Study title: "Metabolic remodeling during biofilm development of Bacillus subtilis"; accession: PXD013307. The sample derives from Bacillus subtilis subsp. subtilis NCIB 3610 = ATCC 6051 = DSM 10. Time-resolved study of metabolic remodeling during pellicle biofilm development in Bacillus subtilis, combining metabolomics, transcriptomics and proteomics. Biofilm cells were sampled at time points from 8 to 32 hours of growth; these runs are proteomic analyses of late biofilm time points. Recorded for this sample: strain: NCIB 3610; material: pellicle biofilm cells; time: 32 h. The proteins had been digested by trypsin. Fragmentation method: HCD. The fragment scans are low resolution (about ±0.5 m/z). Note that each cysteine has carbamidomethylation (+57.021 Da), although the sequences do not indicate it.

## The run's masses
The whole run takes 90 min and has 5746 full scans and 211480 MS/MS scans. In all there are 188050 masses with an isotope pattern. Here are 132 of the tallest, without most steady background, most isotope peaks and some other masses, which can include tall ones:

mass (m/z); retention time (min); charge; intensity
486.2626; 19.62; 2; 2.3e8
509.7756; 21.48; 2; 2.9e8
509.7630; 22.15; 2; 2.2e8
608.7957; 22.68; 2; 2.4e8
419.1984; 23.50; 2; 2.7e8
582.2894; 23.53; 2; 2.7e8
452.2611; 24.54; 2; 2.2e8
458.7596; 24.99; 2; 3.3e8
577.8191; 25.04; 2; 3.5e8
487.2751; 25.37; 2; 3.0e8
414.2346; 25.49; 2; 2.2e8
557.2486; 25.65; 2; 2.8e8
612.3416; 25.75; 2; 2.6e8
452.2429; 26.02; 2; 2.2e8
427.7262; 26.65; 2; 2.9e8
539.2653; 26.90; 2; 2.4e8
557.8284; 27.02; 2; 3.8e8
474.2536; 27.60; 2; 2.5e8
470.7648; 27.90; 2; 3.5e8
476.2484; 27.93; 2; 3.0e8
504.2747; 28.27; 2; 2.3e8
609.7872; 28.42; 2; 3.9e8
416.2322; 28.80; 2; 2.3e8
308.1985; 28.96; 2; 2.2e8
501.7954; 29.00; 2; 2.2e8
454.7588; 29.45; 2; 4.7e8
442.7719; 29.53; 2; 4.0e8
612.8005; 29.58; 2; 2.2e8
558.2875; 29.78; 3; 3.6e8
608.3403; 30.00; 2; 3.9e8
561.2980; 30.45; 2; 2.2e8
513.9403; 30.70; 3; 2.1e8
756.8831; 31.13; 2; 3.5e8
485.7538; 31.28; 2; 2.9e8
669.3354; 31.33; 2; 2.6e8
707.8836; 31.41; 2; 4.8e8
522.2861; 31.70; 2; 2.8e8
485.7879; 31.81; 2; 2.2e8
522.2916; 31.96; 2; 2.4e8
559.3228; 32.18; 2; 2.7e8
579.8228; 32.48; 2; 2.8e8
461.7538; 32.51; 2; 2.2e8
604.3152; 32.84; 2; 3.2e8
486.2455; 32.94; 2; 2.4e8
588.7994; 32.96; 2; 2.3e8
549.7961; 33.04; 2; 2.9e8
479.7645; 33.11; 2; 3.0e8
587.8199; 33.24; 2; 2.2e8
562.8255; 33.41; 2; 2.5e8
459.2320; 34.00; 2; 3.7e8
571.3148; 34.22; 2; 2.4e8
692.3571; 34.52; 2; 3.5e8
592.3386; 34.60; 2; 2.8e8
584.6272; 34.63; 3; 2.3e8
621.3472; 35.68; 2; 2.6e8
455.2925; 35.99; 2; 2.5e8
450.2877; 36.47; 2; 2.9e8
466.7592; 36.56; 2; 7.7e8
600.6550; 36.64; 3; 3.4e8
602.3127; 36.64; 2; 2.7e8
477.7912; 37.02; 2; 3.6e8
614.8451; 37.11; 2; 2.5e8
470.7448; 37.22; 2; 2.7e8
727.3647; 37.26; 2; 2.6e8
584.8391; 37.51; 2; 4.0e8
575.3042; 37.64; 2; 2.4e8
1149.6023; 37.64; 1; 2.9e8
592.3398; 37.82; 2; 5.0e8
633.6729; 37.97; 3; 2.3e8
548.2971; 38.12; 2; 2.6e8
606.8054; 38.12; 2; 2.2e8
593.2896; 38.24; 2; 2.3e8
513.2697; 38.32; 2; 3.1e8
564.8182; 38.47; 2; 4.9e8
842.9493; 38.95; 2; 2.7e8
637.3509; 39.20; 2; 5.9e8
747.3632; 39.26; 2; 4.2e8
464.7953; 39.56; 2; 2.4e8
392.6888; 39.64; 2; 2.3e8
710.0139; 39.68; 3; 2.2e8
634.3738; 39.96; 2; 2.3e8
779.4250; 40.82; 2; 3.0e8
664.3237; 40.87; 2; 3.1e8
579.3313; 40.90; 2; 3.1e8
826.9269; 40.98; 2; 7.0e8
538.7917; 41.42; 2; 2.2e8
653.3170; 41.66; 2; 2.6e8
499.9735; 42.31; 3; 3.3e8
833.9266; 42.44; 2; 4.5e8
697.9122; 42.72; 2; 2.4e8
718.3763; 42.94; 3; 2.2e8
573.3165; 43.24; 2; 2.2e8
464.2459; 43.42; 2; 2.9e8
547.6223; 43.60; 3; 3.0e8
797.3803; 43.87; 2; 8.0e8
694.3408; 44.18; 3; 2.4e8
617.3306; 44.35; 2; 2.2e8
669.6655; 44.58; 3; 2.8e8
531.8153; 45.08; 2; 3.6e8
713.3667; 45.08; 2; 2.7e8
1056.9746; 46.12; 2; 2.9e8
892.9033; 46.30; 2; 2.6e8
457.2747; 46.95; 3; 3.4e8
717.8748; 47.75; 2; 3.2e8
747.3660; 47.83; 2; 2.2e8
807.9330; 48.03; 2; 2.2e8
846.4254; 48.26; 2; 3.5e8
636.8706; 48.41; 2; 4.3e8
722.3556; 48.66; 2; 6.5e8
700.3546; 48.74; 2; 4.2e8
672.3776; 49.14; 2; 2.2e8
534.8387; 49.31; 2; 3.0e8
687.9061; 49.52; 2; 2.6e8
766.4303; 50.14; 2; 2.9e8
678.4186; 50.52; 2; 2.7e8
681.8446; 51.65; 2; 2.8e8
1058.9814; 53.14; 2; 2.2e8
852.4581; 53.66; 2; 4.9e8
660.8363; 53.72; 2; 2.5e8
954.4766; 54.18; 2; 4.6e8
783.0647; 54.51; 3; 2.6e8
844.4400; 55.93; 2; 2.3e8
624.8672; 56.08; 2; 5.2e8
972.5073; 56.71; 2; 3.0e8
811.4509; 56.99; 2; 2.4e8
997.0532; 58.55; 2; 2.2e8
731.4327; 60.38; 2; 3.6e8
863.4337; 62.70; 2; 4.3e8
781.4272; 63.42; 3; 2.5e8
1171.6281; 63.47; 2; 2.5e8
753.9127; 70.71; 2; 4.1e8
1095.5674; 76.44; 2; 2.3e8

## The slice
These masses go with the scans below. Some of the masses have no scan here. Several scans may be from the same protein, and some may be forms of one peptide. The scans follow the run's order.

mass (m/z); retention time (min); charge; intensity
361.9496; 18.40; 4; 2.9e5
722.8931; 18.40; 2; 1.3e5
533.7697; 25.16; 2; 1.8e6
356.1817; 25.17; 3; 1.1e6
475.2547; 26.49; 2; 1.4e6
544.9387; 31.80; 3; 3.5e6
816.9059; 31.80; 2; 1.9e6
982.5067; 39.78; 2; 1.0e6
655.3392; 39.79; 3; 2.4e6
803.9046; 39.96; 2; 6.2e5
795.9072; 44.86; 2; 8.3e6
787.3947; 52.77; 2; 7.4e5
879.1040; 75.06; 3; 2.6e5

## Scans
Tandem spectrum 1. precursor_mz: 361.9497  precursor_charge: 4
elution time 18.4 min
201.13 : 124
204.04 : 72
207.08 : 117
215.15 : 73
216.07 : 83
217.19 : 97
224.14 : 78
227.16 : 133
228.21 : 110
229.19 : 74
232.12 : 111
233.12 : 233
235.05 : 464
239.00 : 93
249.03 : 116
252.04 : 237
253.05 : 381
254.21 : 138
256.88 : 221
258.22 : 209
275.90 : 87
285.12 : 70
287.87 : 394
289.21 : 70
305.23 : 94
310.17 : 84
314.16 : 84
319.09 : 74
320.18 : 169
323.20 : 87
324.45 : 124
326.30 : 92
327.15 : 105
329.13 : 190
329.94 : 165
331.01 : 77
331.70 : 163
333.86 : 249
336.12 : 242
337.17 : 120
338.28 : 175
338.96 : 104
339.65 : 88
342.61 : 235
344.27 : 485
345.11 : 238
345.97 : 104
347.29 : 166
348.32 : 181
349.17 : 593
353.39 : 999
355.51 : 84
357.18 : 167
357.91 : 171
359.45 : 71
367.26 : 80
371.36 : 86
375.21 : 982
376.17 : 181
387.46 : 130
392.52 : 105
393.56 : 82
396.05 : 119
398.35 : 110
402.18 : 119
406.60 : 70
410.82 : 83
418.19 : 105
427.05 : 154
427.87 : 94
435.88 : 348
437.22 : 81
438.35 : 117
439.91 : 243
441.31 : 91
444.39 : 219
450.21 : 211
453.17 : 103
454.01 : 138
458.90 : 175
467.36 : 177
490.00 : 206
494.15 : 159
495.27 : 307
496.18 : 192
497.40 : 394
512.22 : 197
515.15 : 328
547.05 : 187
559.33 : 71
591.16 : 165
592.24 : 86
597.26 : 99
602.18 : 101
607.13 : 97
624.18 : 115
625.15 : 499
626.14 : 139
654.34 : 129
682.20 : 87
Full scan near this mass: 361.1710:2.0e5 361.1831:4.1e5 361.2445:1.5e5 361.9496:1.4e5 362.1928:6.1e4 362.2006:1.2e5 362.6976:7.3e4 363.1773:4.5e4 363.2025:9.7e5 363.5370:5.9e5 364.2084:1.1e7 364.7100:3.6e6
Top candidate: NHTVDRPIHSLR 0.99
Source protein: Uncharacterized protein YkuK (ykuK, O34776)
Assignments:
ion	m/z
a2	224.14
b2	252.04
y3	375.21
y3 isotope	376.17
b7^2+	410.82
y7^2+	439.91
b8^2+	467.36
y8^2+	497.40
y4	512.22
y5	625.15
y5 isotope	626.14

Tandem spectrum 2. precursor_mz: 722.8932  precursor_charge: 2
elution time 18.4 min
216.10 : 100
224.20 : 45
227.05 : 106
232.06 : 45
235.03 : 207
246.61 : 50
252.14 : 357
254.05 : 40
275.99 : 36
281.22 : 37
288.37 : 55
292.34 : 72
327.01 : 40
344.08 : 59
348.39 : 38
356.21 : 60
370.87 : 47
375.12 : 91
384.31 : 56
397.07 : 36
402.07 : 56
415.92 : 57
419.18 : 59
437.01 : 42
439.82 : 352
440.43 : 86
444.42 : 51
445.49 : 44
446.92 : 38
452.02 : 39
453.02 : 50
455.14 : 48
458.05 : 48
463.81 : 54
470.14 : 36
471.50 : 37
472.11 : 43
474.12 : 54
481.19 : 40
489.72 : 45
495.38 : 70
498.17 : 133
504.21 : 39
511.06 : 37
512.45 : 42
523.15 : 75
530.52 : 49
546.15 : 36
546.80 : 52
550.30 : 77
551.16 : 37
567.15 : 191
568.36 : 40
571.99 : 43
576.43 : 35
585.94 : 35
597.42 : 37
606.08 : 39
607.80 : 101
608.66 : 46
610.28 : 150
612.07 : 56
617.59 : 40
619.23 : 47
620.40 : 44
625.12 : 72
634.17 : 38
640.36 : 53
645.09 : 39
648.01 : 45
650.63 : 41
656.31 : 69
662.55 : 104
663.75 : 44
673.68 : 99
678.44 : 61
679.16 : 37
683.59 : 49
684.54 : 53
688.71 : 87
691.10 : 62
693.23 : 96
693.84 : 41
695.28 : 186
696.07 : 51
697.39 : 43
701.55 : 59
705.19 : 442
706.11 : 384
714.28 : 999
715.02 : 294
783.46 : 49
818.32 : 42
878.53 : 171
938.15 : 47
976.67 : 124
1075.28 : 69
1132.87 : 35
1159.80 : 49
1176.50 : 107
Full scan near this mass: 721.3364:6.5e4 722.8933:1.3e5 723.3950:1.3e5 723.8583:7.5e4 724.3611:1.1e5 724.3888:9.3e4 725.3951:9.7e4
Same neutral mass as scan 1, in a different charge state and at about the same time. Shared peaks include that scan's b2, y3 and y7^2+.
Top candidate: NHTVDRPIHSLR 0.98
Source protein: Uncharacterized protein YkuK (ykuK, O34776)
Assignments:
ion	m/z
b2-17	235.03
b2	252.14
y3	375.12
y7^2+	439.82
b5-17	550.30
b5-17 isotope	551.16
b5	567.15
a6	695.28
parent-18^2+	714.28
y7	878.53
y10-17	1176.50

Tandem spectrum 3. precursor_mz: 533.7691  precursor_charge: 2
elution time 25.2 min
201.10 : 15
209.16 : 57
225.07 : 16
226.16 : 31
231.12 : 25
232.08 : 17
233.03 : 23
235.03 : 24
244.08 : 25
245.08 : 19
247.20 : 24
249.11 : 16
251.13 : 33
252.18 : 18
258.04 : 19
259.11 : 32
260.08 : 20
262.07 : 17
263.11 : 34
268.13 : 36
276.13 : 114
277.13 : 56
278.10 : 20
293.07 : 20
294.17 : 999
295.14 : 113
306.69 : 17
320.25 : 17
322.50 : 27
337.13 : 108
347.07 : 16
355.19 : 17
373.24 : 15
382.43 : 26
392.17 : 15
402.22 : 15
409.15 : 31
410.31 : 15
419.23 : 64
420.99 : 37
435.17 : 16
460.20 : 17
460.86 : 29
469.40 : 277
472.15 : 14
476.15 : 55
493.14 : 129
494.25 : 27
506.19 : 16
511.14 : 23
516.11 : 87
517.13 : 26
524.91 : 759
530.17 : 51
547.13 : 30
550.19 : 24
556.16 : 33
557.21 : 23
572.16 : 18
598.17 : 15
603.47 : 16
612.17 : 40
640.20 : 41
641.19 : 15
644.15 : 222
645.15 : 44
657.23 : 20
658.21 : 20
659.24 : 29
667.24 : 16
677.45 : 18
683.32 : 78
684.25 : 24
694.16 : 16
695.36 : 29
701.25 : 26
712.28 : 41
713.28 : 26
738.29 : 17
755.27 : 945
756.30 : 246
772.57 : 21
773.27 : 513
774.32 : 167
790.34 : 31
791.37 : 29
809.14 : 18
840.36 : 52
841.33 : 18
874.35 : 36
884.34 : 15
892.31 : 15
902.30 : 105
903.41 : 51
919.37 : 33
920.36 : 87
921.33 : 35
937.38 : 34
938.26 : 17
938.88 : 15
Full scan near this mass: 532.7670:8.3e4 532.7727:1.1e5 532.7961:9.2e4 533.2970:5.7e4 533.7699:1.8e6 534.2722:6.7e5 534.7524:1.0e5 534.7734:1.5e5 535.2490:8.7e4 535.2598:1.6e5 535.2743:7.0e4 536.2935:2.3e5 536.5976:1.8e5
Top candidate: EPQRFDFK 0.99
Source protein: Menaquinol:cytochrome c reductase iron-sulfur subunit (qcrA, P46911)
Assignments:
ion	m/z
y2-18	276.13
y2	294.17
b3-18	337.13
y3	409.15
y7^2+	469.40
b4-18	493.14
b4	511.14
parent-18^2+	524.91
y4	556.16
b5-18	640.20
b5-18 isotope	641.19
y5-17	695.36
y5	712.28
b6-18	755.27
b6	773.27
b6 isotope	774.32
y6	840.36
y6 isotope	841.33
b7-18	902.30
y7-18	919.37
b7	920.36
b7 isotope	921.33
y7	937.38
y7 isotope	938.26

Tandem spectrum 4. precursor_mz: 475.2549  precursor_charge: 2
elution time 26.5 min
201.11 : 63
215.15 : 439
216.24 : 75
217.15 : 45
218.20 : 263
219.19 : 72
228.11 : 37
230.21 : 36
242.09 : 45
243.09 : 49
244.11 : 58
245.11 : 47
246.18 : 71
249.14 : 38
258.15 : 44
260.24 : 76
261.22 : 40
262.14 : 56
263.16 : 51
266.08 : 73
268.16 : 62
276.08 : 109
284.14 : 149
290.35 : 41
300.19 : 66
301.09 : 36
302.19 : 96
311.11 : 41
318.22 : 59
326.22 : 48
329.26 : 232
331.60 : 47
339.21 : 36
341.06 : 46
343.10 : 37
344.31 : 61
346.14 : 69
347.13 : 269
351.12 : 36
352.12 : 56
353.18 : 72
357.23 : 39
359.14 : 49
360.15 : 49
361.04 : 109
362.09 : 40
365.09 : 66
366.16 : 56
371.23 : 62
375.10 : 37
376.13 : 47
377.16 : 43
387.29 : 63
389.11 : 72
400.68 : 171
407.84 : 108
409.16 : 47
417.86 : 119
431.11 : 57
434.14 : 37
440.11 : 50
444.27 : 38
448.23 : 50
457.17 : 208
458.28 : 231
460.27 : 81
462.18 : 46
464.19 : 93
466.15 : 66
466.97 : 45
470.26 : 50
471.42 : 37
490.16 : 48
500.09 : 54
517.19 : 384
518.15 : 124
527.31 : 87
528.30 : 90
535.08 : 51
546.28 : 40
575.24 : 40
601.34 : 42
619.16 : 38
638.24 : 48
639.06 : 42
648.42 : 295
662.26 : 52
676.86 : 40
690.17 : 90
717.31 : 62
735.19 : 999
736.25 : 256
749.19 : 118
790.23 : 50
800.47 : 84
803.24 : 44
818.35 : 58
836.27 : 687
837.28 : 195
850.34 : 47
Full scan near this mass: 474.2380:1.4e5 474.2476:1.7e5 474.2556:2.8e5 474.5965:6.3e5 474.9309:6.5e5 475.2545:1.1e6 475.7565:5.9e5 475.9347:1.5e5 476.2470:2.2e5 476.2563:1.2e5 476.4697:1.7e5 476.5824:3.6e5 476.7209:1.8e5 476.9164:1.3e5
Top candidate: ITSMGIEAK 0.99
Source protein: Uncharacterized protein YkuK (ykuK, O34776)
Assignments:
ion	m/z
b2	215.15
y2	218.20
b3-18	284.14
b3	302.19
y3	347.13
y4	460.27
b5	490.16
y5	517.19
y5 isotope	518.15
y6	648.42
y7	735.19
y7 isotope	736.25
y8	836.27
y8 isotope	837.28

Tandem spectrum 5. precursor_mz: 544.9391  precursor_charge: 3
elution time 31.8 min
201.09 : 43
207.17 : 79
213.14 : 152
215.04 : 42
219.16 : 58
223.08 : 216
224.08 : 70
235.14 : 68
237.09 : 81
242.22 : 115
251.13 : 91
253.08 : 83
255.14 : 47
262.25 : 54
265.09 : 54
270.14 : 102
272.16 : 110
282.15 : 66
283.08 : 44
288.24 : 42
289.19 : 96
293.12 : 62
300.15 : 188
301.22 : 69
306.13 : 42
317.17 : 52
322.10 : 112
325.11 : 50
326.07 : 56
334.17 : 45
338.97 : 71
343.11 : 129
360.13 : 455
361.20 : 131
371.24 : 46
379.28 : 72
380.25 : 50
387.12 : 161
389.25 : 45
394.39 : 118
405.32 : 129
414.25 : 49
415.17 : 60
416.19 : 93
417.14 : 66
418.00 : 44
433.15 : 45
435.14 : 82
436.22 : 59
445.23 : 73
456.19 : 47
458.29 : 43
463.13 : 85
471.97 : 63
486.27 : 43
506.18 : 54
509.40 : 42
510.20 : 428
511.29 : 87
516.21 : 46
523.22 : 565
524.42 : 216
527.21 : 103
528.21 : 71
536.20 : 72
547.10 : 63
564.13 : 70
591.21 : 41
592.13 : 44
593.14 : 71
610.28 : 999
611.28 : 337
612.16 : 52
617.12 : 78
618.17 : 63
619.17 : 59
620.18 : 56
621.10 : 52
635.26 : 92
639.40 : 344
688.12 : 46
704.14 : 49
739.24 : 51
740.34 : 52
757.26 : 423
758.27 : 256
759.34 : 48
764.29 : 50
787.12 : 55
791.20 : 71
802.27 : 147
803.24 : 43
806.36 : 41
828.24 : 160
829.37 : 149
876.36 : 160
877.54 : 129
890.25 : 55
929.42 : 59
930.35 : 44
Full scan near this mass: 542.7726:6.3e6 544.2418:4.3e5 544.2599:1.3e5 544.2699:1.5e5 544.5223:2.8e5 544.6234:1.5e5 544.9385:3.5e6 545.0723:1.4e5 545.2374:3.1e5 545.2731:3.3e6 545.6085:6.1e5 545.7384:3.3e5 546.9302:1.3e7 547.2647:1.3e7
Top candidate: IKPDSYTAFSYANR 0.99
Source protein: Uncharacterized protein YkuK (ykuK, O34776)
Assignments:
ion	m/z
b2	242.22
y2	289.19
b3-17	322.10
y3-17	343.11
y3	360.13
y3 isotope	361.20
b7-18^2+	394.39
y4	523.22
y4 isotope	524.42
y5	610.28
y5 isotope	611.28
y6	757.26
y6 isotope	758.27
y7	828.24
b8	876.36
y8	929.42
y8 isotope	930.35

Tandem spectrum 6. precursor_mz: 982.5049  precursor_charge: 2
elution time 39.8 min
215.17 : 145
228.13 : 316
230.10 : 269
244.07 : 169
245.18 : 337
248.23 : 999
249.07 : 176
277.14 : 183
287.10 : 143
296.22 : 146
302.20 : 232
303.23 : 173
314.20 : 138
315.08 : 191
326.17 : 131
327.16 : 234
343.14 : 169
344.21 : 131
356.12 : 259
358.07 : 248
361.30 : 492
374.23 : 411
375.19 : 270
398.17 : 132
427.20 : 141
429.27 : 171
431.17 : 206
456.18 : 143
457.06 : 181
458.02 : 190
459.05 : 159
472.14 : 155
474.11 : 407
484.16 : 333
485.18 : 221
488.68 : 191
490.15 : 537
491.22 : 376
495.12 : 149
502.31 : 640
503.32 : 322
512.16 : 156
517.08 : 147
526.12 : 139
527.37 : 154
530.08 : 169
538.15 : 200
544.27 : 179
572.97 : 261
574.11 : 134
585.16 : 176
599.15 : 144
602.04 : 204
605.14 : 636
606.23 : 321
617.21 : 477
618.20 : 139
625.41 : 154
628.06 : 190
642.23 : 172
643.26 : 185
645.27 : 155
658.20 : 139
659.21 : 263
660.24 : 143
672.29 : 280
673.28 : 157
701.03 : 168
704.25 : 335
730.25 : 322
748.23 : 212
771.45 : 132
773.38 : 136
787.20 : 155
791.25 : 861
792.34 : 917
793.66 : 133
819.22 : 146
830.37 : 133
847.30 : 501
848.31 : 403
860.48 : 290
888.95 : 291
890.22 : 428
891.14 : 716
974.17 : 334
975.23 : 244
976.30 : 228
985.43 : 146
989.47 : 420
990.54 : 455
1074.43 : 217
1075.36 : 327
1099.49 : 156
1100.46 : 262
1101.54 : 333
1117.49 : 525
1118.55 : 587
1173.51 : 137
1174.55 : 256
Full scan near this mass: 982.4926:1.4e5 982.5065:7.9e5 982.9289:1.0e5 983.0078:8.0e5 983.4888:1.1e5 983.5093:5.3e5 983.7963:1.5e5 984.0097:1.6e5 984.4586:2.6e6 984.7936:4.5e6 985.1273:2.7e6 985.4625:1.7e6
Top candidate: STGKQDMVQVVSVDELTK 0.99
Source protein: Menaquinol:cytochrome c reductase iron-sulfur subunit (qcrA, P46911)
Assignments:
ion	m/z
y2-18	230.10
y2	248.23
y3-18	343.14
b4-18	356.12
y3	361.30
b4	374.23
y4-18	472.14
b5-18	484.16
y4	490.15
b5	502.31
b6-18	599.15
y5	605.14
y5 isotope	606.23
b6	617.21
b6 isotope	618.20
y6	704.25
b7-18	730.25
b7	748.23
y7	791.25
a8	819.22
b8-17	830.37
b8	847.30
y8	890.22
y9	989.47
b10	1074.43
y10	1117.49
b11	1173.51

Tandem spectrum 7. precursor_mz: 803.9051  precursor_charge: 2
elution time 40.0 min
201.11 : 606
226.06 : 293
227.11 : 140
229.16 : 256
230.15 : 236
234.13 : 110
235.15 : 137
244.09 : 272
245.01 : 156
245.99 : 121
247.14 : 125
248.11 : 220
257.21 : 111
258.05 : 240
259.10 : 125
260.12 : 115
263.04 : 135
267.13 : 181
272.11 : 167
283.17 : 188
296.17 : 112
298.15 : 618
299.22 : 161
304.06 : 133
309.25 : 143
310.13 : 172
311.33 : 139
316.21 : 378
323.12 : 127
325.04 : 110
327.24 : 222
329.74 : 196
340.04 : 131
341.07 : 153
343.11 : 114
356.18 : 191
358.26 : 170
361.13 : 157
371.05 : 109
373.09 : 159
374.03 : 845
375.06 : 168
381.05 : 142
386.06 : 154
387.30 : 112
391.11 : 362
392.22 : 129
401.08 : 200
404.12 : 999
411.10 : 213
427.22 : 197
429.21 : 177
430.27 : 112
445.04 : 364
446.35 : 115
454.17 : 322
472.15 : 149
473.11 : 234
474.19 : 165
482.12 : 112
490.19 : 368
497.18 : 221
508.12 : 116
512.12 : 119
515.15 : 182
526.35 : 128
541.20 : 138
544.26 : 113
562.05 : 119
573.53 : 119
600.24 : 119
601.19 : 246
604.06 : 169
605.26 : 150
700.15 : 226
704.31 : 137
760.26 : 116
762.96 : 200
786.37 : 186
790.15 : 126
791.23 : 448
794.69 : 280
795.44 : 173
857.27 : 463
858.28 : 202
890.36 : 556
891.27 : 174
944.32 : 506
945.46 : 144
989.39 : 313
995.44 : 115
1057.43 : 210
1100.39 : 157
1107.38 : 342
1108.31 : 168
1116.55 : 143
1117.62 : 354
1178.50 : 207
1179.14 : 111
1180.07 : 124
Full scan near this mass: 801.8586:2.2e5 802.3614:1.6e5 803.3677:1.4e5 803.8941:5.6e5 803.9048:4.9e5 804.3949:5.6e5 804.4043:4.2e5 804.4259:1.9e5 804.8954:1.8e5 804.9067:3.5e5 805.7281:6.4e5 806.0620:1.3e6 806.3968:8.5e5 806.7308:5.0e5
Against scan 6, this peptide measures about 357.20 Da lighter. Recurring here: scan 6's y2, y3, y6, y7, y8, y9 and y10. Moved by the same mass: that scan's b7 to 391.11 (b3 here).
Top candidate: QDM[Oxidation]VQVVSVDELTK 0.99
Source protein: Menaquinol:cytochrome c reductase iron-sulfur subunit (qcrA, P46911)
Assignments:
ion	m/z
b2-18	226.06
b2	244.09
y2	248.11
y3	361.13
b3-18	373.09
b3-17	374.03
b3-17 isotope	375.06
b3	391.11
b3 isotope	392.22
b4-18	472.15
b4-17	473.11
b4 or y4	490.19
b5-18	600.24
b5-17	601.19
b6-17	700.15
y6	704.31
y7	791.23
y8	890.36
y8 isotope	891.27
y9	989.39
y10	1117.62

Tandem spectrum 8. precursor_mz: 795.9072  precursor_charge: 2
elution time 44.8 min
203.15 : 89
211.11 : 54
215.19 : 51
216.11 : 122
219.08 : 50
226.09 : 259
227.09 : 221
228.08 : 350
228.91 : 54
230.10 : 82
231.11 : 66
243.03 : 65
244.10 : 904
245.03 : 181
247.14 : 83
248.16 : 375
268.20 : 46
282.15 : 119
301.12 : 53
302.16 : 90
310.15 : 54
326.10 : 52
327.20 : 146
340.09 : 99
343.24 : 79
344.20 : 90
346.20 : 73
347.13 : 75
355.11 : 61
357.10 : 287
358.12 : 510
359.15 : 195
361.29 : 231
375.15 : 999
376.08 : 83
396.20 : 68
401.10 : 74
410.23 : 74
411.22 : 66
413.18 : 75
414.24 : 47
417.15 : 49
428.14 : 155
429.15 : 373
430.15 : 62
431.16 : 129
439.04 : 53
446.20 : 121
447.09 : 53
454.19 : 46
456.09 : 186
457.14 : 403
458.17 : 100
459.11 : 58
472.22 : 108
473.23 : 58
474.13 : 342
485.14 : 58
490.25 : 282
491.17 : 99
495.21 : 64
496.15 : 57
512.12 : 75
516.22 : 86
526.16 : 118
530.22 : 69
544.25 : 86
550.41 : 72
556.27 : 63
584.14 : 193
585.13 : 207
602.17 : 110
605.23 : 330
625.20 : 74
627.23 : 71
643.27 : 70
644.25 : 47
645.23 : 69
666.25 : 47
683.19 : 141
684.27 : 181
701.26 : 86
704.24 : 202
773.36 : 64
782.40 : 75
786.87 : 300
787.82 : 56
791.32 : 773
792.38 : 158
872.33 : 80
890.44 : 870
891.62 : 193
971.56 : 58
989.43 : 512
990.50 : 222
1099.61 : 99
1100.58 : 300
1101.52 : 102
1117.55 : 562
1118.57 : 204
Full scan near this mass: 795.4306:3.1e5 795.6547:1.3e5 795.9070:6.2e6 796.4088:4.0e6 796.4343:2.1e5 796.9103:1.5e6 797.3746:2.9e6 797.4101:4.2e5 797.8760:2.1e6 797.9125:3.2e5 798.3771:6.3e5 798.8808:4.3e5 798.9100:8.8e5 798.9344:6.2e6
Compared with scan 7, this peptide measures about 16.00 Da lighter. Shared peaks include scan 7's b2, y2, y3, y6, y7, y8, y9 and y10. Moved by the same mass: scan 7's b3 to 375.15.
Top candidate: QDMVQVVSVDELTK 0.99
Source protein: Menaquinol:cytochrome c reductase iron-sulfur subunit (qcrA, P46911)
Assignments:
ion	m/z
a2	216.11
b2-18	226.09
y2-18	230.10
b2	244.10
y2	248.16
y3-18	343.24
y3-17	344.20
a3	347.13
b3-18	357.10
b3-17	358.12
y3	361.29
b3	375.15
b3 isotope	376.08
y7^2+	396.20
a4	446.20
b4-18	456.09
b4-17	457.14
b4-17 isotope	458.17
y4-18	472.22
b4	474.13
y4	490.25
y4 isotope	491.17
b5-18	584.14
b5-17	585.13
b5	602.17
y5	605.23
b6-18	683.19
b6-17	684.27
b6	701.26
y6	704.24
y7-18	773.36
b7-18	782.40
parent-18^2+	786.87
y7	791.32
y7 isotope	792.38
y8-18	872.33
y8	890.44
y8 isotope	891.62
y9-18	971.56
y9	989.43
y9 isotope	990.50
y10-18	1099.61
y10	1117.55
y10 isotope	1118.57

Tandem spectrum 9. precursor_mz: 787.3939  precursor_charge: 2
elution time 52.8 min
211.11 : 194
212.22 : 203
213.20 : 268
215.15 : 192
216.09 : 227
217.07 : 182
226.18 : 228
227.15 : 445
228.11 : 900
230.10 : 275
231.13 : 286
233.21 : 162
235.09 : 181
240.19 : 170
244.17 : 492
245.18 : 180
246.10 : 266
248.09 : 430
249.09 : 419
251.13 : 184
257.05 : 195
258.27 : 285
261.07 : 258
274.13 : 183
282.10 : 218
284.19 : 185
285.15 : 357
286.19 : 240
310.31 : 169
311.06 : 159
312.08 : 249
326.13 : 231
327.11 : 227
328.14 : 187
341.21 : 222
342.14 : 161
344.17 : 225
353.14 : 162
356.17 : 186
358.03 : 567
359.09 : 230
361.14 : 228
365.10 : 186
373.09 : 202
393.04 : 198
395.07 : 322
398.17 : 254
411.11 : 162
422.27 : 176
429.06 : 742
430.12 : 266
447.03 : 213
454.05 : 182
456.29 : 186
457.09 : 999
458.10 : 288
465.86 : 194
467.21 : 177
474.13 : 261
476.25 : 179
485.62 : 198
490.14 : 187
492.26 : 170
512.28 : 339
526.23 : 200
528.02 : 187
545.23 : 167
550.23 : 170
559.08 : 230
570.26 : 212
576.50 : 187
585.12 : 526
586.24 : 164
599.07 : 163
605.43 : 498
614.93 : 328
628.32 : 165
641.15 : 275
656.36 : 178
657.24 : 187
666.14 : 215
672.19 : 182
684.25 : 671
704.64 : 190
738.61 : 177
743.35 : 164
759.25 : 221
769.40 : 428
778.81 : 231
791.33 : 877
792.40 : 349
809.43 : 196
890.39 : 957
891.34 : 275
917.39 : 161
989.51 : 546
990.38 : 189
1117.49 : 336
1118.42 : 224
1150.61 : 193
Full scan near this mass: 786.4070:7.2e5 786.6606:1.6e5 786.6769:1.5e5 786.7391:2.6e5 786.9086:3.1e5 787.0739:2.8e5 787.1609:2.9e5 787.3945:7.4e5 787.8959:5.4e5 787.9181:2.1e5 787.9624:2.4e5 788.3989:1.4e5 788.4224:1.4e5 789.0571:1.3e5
Compared with scan 8, this peptide measures about 17.03 Da lighter. Shared peaks include that scan's y2, y3, y4, y5, y7, y8, y9 and y10. Shifted by that mass: that scan's b3 to 358.03, b4 to 457.09, b5 to 585.12, b6 to 684.25.
Top candidate: [Gln->pyro-Glu]-QDMVQVVSVDELTK 0.99
Source protein: Menaquinol:cytochrome c reductase iron-sulfur subunit (qcrA, P46911)
Assignments:
ion	m/z
y2-18	230.10
y2	248.09
y3-17	344.17
b3	358.03
y3	361.14
b4	457.09
b4 isotope	458.10
y4	490.14
b5	585.12
b5 isotope	586.24
y5	605.43
b6-18	666.14
b6	684.25
y7	791.33
y7 isotope	792.40
y8	890.39
y8 isotope	891.34
y9	989.51
y9 isotope	990.38
y10	1117.49
y10 isotope	1118.42

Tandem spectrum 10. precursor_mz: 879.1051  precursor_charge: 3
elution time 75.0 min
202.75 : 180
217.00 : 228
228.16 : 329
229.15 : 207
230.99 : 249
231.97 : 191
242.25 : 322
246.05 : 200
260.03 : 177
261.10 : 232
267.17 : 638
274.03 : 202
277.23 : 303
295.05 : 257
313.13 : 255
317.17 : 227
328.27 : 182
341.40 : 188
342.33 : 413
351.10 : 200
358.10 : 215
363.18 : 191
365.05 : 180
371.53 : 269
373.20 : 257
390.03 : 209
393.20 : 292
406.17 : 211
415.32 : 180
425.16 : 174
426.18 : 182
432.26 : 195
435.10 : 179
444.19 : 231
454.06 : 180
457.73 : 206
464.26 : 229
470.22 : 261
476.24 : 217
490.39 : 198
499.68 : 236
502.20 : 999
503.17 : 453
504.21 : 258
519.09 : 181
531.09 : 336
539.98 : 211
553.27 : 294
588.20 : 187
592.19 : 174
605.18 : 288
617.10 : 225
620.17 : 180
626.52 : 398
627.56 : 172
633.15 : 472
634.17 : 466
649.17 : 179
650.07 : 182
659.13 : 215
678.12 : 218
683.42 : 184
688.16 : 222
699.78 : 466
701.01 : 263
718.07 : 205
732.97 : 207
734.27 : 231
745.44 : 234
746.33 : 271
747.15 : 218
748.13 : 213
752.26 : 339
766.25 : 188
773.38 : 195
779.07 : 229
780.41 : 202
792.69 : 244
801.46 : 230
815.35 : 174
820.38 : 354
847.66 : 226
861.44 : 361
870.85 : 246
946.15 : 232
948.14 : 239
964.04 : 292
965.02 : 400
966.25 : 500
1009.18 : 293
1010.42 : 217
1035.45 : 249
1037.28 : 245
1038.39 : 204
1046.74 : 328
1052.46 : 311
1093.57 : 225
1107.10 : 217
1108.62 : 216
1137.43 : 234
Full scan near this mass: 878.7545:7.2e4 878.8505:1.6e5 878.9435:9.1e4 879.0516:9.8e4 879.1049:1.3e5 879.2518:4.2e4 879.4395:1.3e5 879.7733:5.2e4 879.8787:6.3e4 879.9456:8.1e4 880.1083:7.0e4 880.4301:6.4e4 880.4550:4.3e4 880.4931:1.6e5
Top candidate: QFLNYTLTGVGGFMAASMLMPMVR 0.90
Source protein: Menaquinol:cytochrome c reductase iron-sulfur subunit (qcrA, P46911)
Assignments:
ion	m/z
y2	274.03
y4	502.20
b12^2+	626.52
y5	633.15
b5-17	649.17
b13^2+	699.78
y6	746.33
y9	1035.45
b10	1137.43

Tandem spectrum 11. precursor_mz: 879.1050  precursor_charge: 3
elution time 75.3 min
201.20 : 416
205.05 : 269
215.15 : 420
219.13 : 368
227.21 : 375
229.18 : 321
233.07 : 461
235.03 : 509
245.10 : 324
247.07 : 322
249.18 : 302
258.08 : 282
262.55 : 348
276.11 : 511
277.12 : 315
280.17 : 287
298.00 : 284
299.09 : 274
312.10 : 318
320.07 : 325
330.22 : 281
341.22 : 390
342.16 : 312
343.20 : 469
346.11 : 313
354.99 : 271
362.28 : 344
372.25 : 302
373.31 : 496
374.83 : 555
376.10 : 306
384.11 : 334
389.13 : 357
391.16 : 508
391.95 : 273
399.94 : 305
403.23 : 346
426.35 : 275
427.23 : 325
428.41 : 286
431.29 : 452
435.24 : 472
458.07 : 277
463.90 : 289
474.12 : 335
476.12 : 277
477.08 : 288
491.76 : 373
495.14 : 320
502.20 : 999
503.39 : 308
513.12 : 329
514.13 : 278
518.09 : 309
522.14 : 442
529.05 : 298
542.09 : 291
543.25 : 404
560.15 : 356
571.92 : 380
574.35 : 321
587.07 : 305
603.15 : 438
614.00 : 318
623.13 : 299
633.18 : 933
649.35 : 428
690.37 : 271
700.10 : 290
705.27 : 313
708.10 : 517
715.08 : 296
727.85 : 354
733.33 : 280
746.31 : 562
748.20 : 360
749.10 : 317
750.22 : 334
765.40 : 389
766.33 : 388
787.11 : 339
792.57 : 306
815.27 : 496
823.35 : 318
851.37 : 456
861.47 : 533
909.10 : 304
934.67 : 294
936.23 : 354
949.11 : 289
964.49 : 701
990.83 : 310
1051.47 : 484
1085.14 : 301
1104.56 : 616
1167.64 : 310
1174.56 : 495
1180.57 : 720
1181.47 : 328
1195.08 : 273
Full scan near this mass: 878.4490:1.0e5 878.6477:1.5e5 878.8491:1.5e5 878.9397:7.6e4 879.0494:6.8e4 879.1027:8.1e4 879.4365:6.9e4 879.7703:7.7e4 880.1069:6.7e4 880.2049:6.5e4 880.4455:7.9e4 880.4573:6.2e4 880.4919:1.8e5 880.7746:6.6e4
Same precursor as scan 10 and at about the same time. The peaks in common include that scan's b13^2+, y4, y5 and y6.
Top candidate: QFLNYTLTGVGGFMAASMLMPMVR 0.90
Source protein: Menaquinol:cytochrome c reductase iron-sulfur subunit (qcrA, P46911)
Assignments:
ion	m/z
b2-18	258.08
b2	276.11
b3	389.13
y4	502.20
y4 isotope	503.39
y5	633.18
b13^2+	700.10
y6	746.31
b14^2+	765.40
y18^2+	934.67
y8	964.49
y22^2+	1180.57

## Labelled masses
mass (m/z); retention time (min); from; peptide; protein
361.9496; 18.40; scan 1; NHTVDRPIHSLR; ykuK
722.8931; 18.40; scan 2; NHTVDRPIHSLR; ykuK
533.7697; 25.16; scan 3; EPQRFDFK; qcrA
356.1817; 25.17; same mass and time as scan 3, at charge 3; EPQRFDFK; qcrA
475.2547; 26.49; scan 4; ITSMGIEAK; ykuK
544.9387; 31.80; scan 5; IKPDSYTAFSYANR; ykuK
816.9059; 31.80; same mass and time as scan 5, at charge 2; IKPDSYTAFSYANR; ykuK
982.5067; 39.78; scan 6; STGKQDMVQVVSVDELTK; qcrA
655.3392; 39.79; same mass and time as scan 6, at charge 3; STGKQDMVQVVSVDELTK; qcrA
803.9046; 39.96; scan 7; QDM[Oxidation]VQVVSVDELTK; qcrA
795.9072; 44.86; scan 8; QDMVQVVSVDELTK; qcrA
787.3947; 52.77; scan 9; [Gln->pyro-Glu]-QDMVQVVSVDELTK; qcrA
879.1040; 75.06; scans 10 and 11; QFLNYTLTGVGGFMAASMLMPMVR; qcrA

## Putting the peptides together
- Scans 1, 2, 4 and 5: 3 peptides of Uncharacterized protein YkuK (ykuK, O34776). These scans cover residues 72-83 and 147-169 of its 172 residues.
- Scans 3, 6, 7, 8, 9, 10 and 11: 4 peptides of Menaquinol:cytochrome c reductase iron-sulfur subunit (qcrA, P46911). These scans cover residues 11-34 and 43-68 of its 167 residues.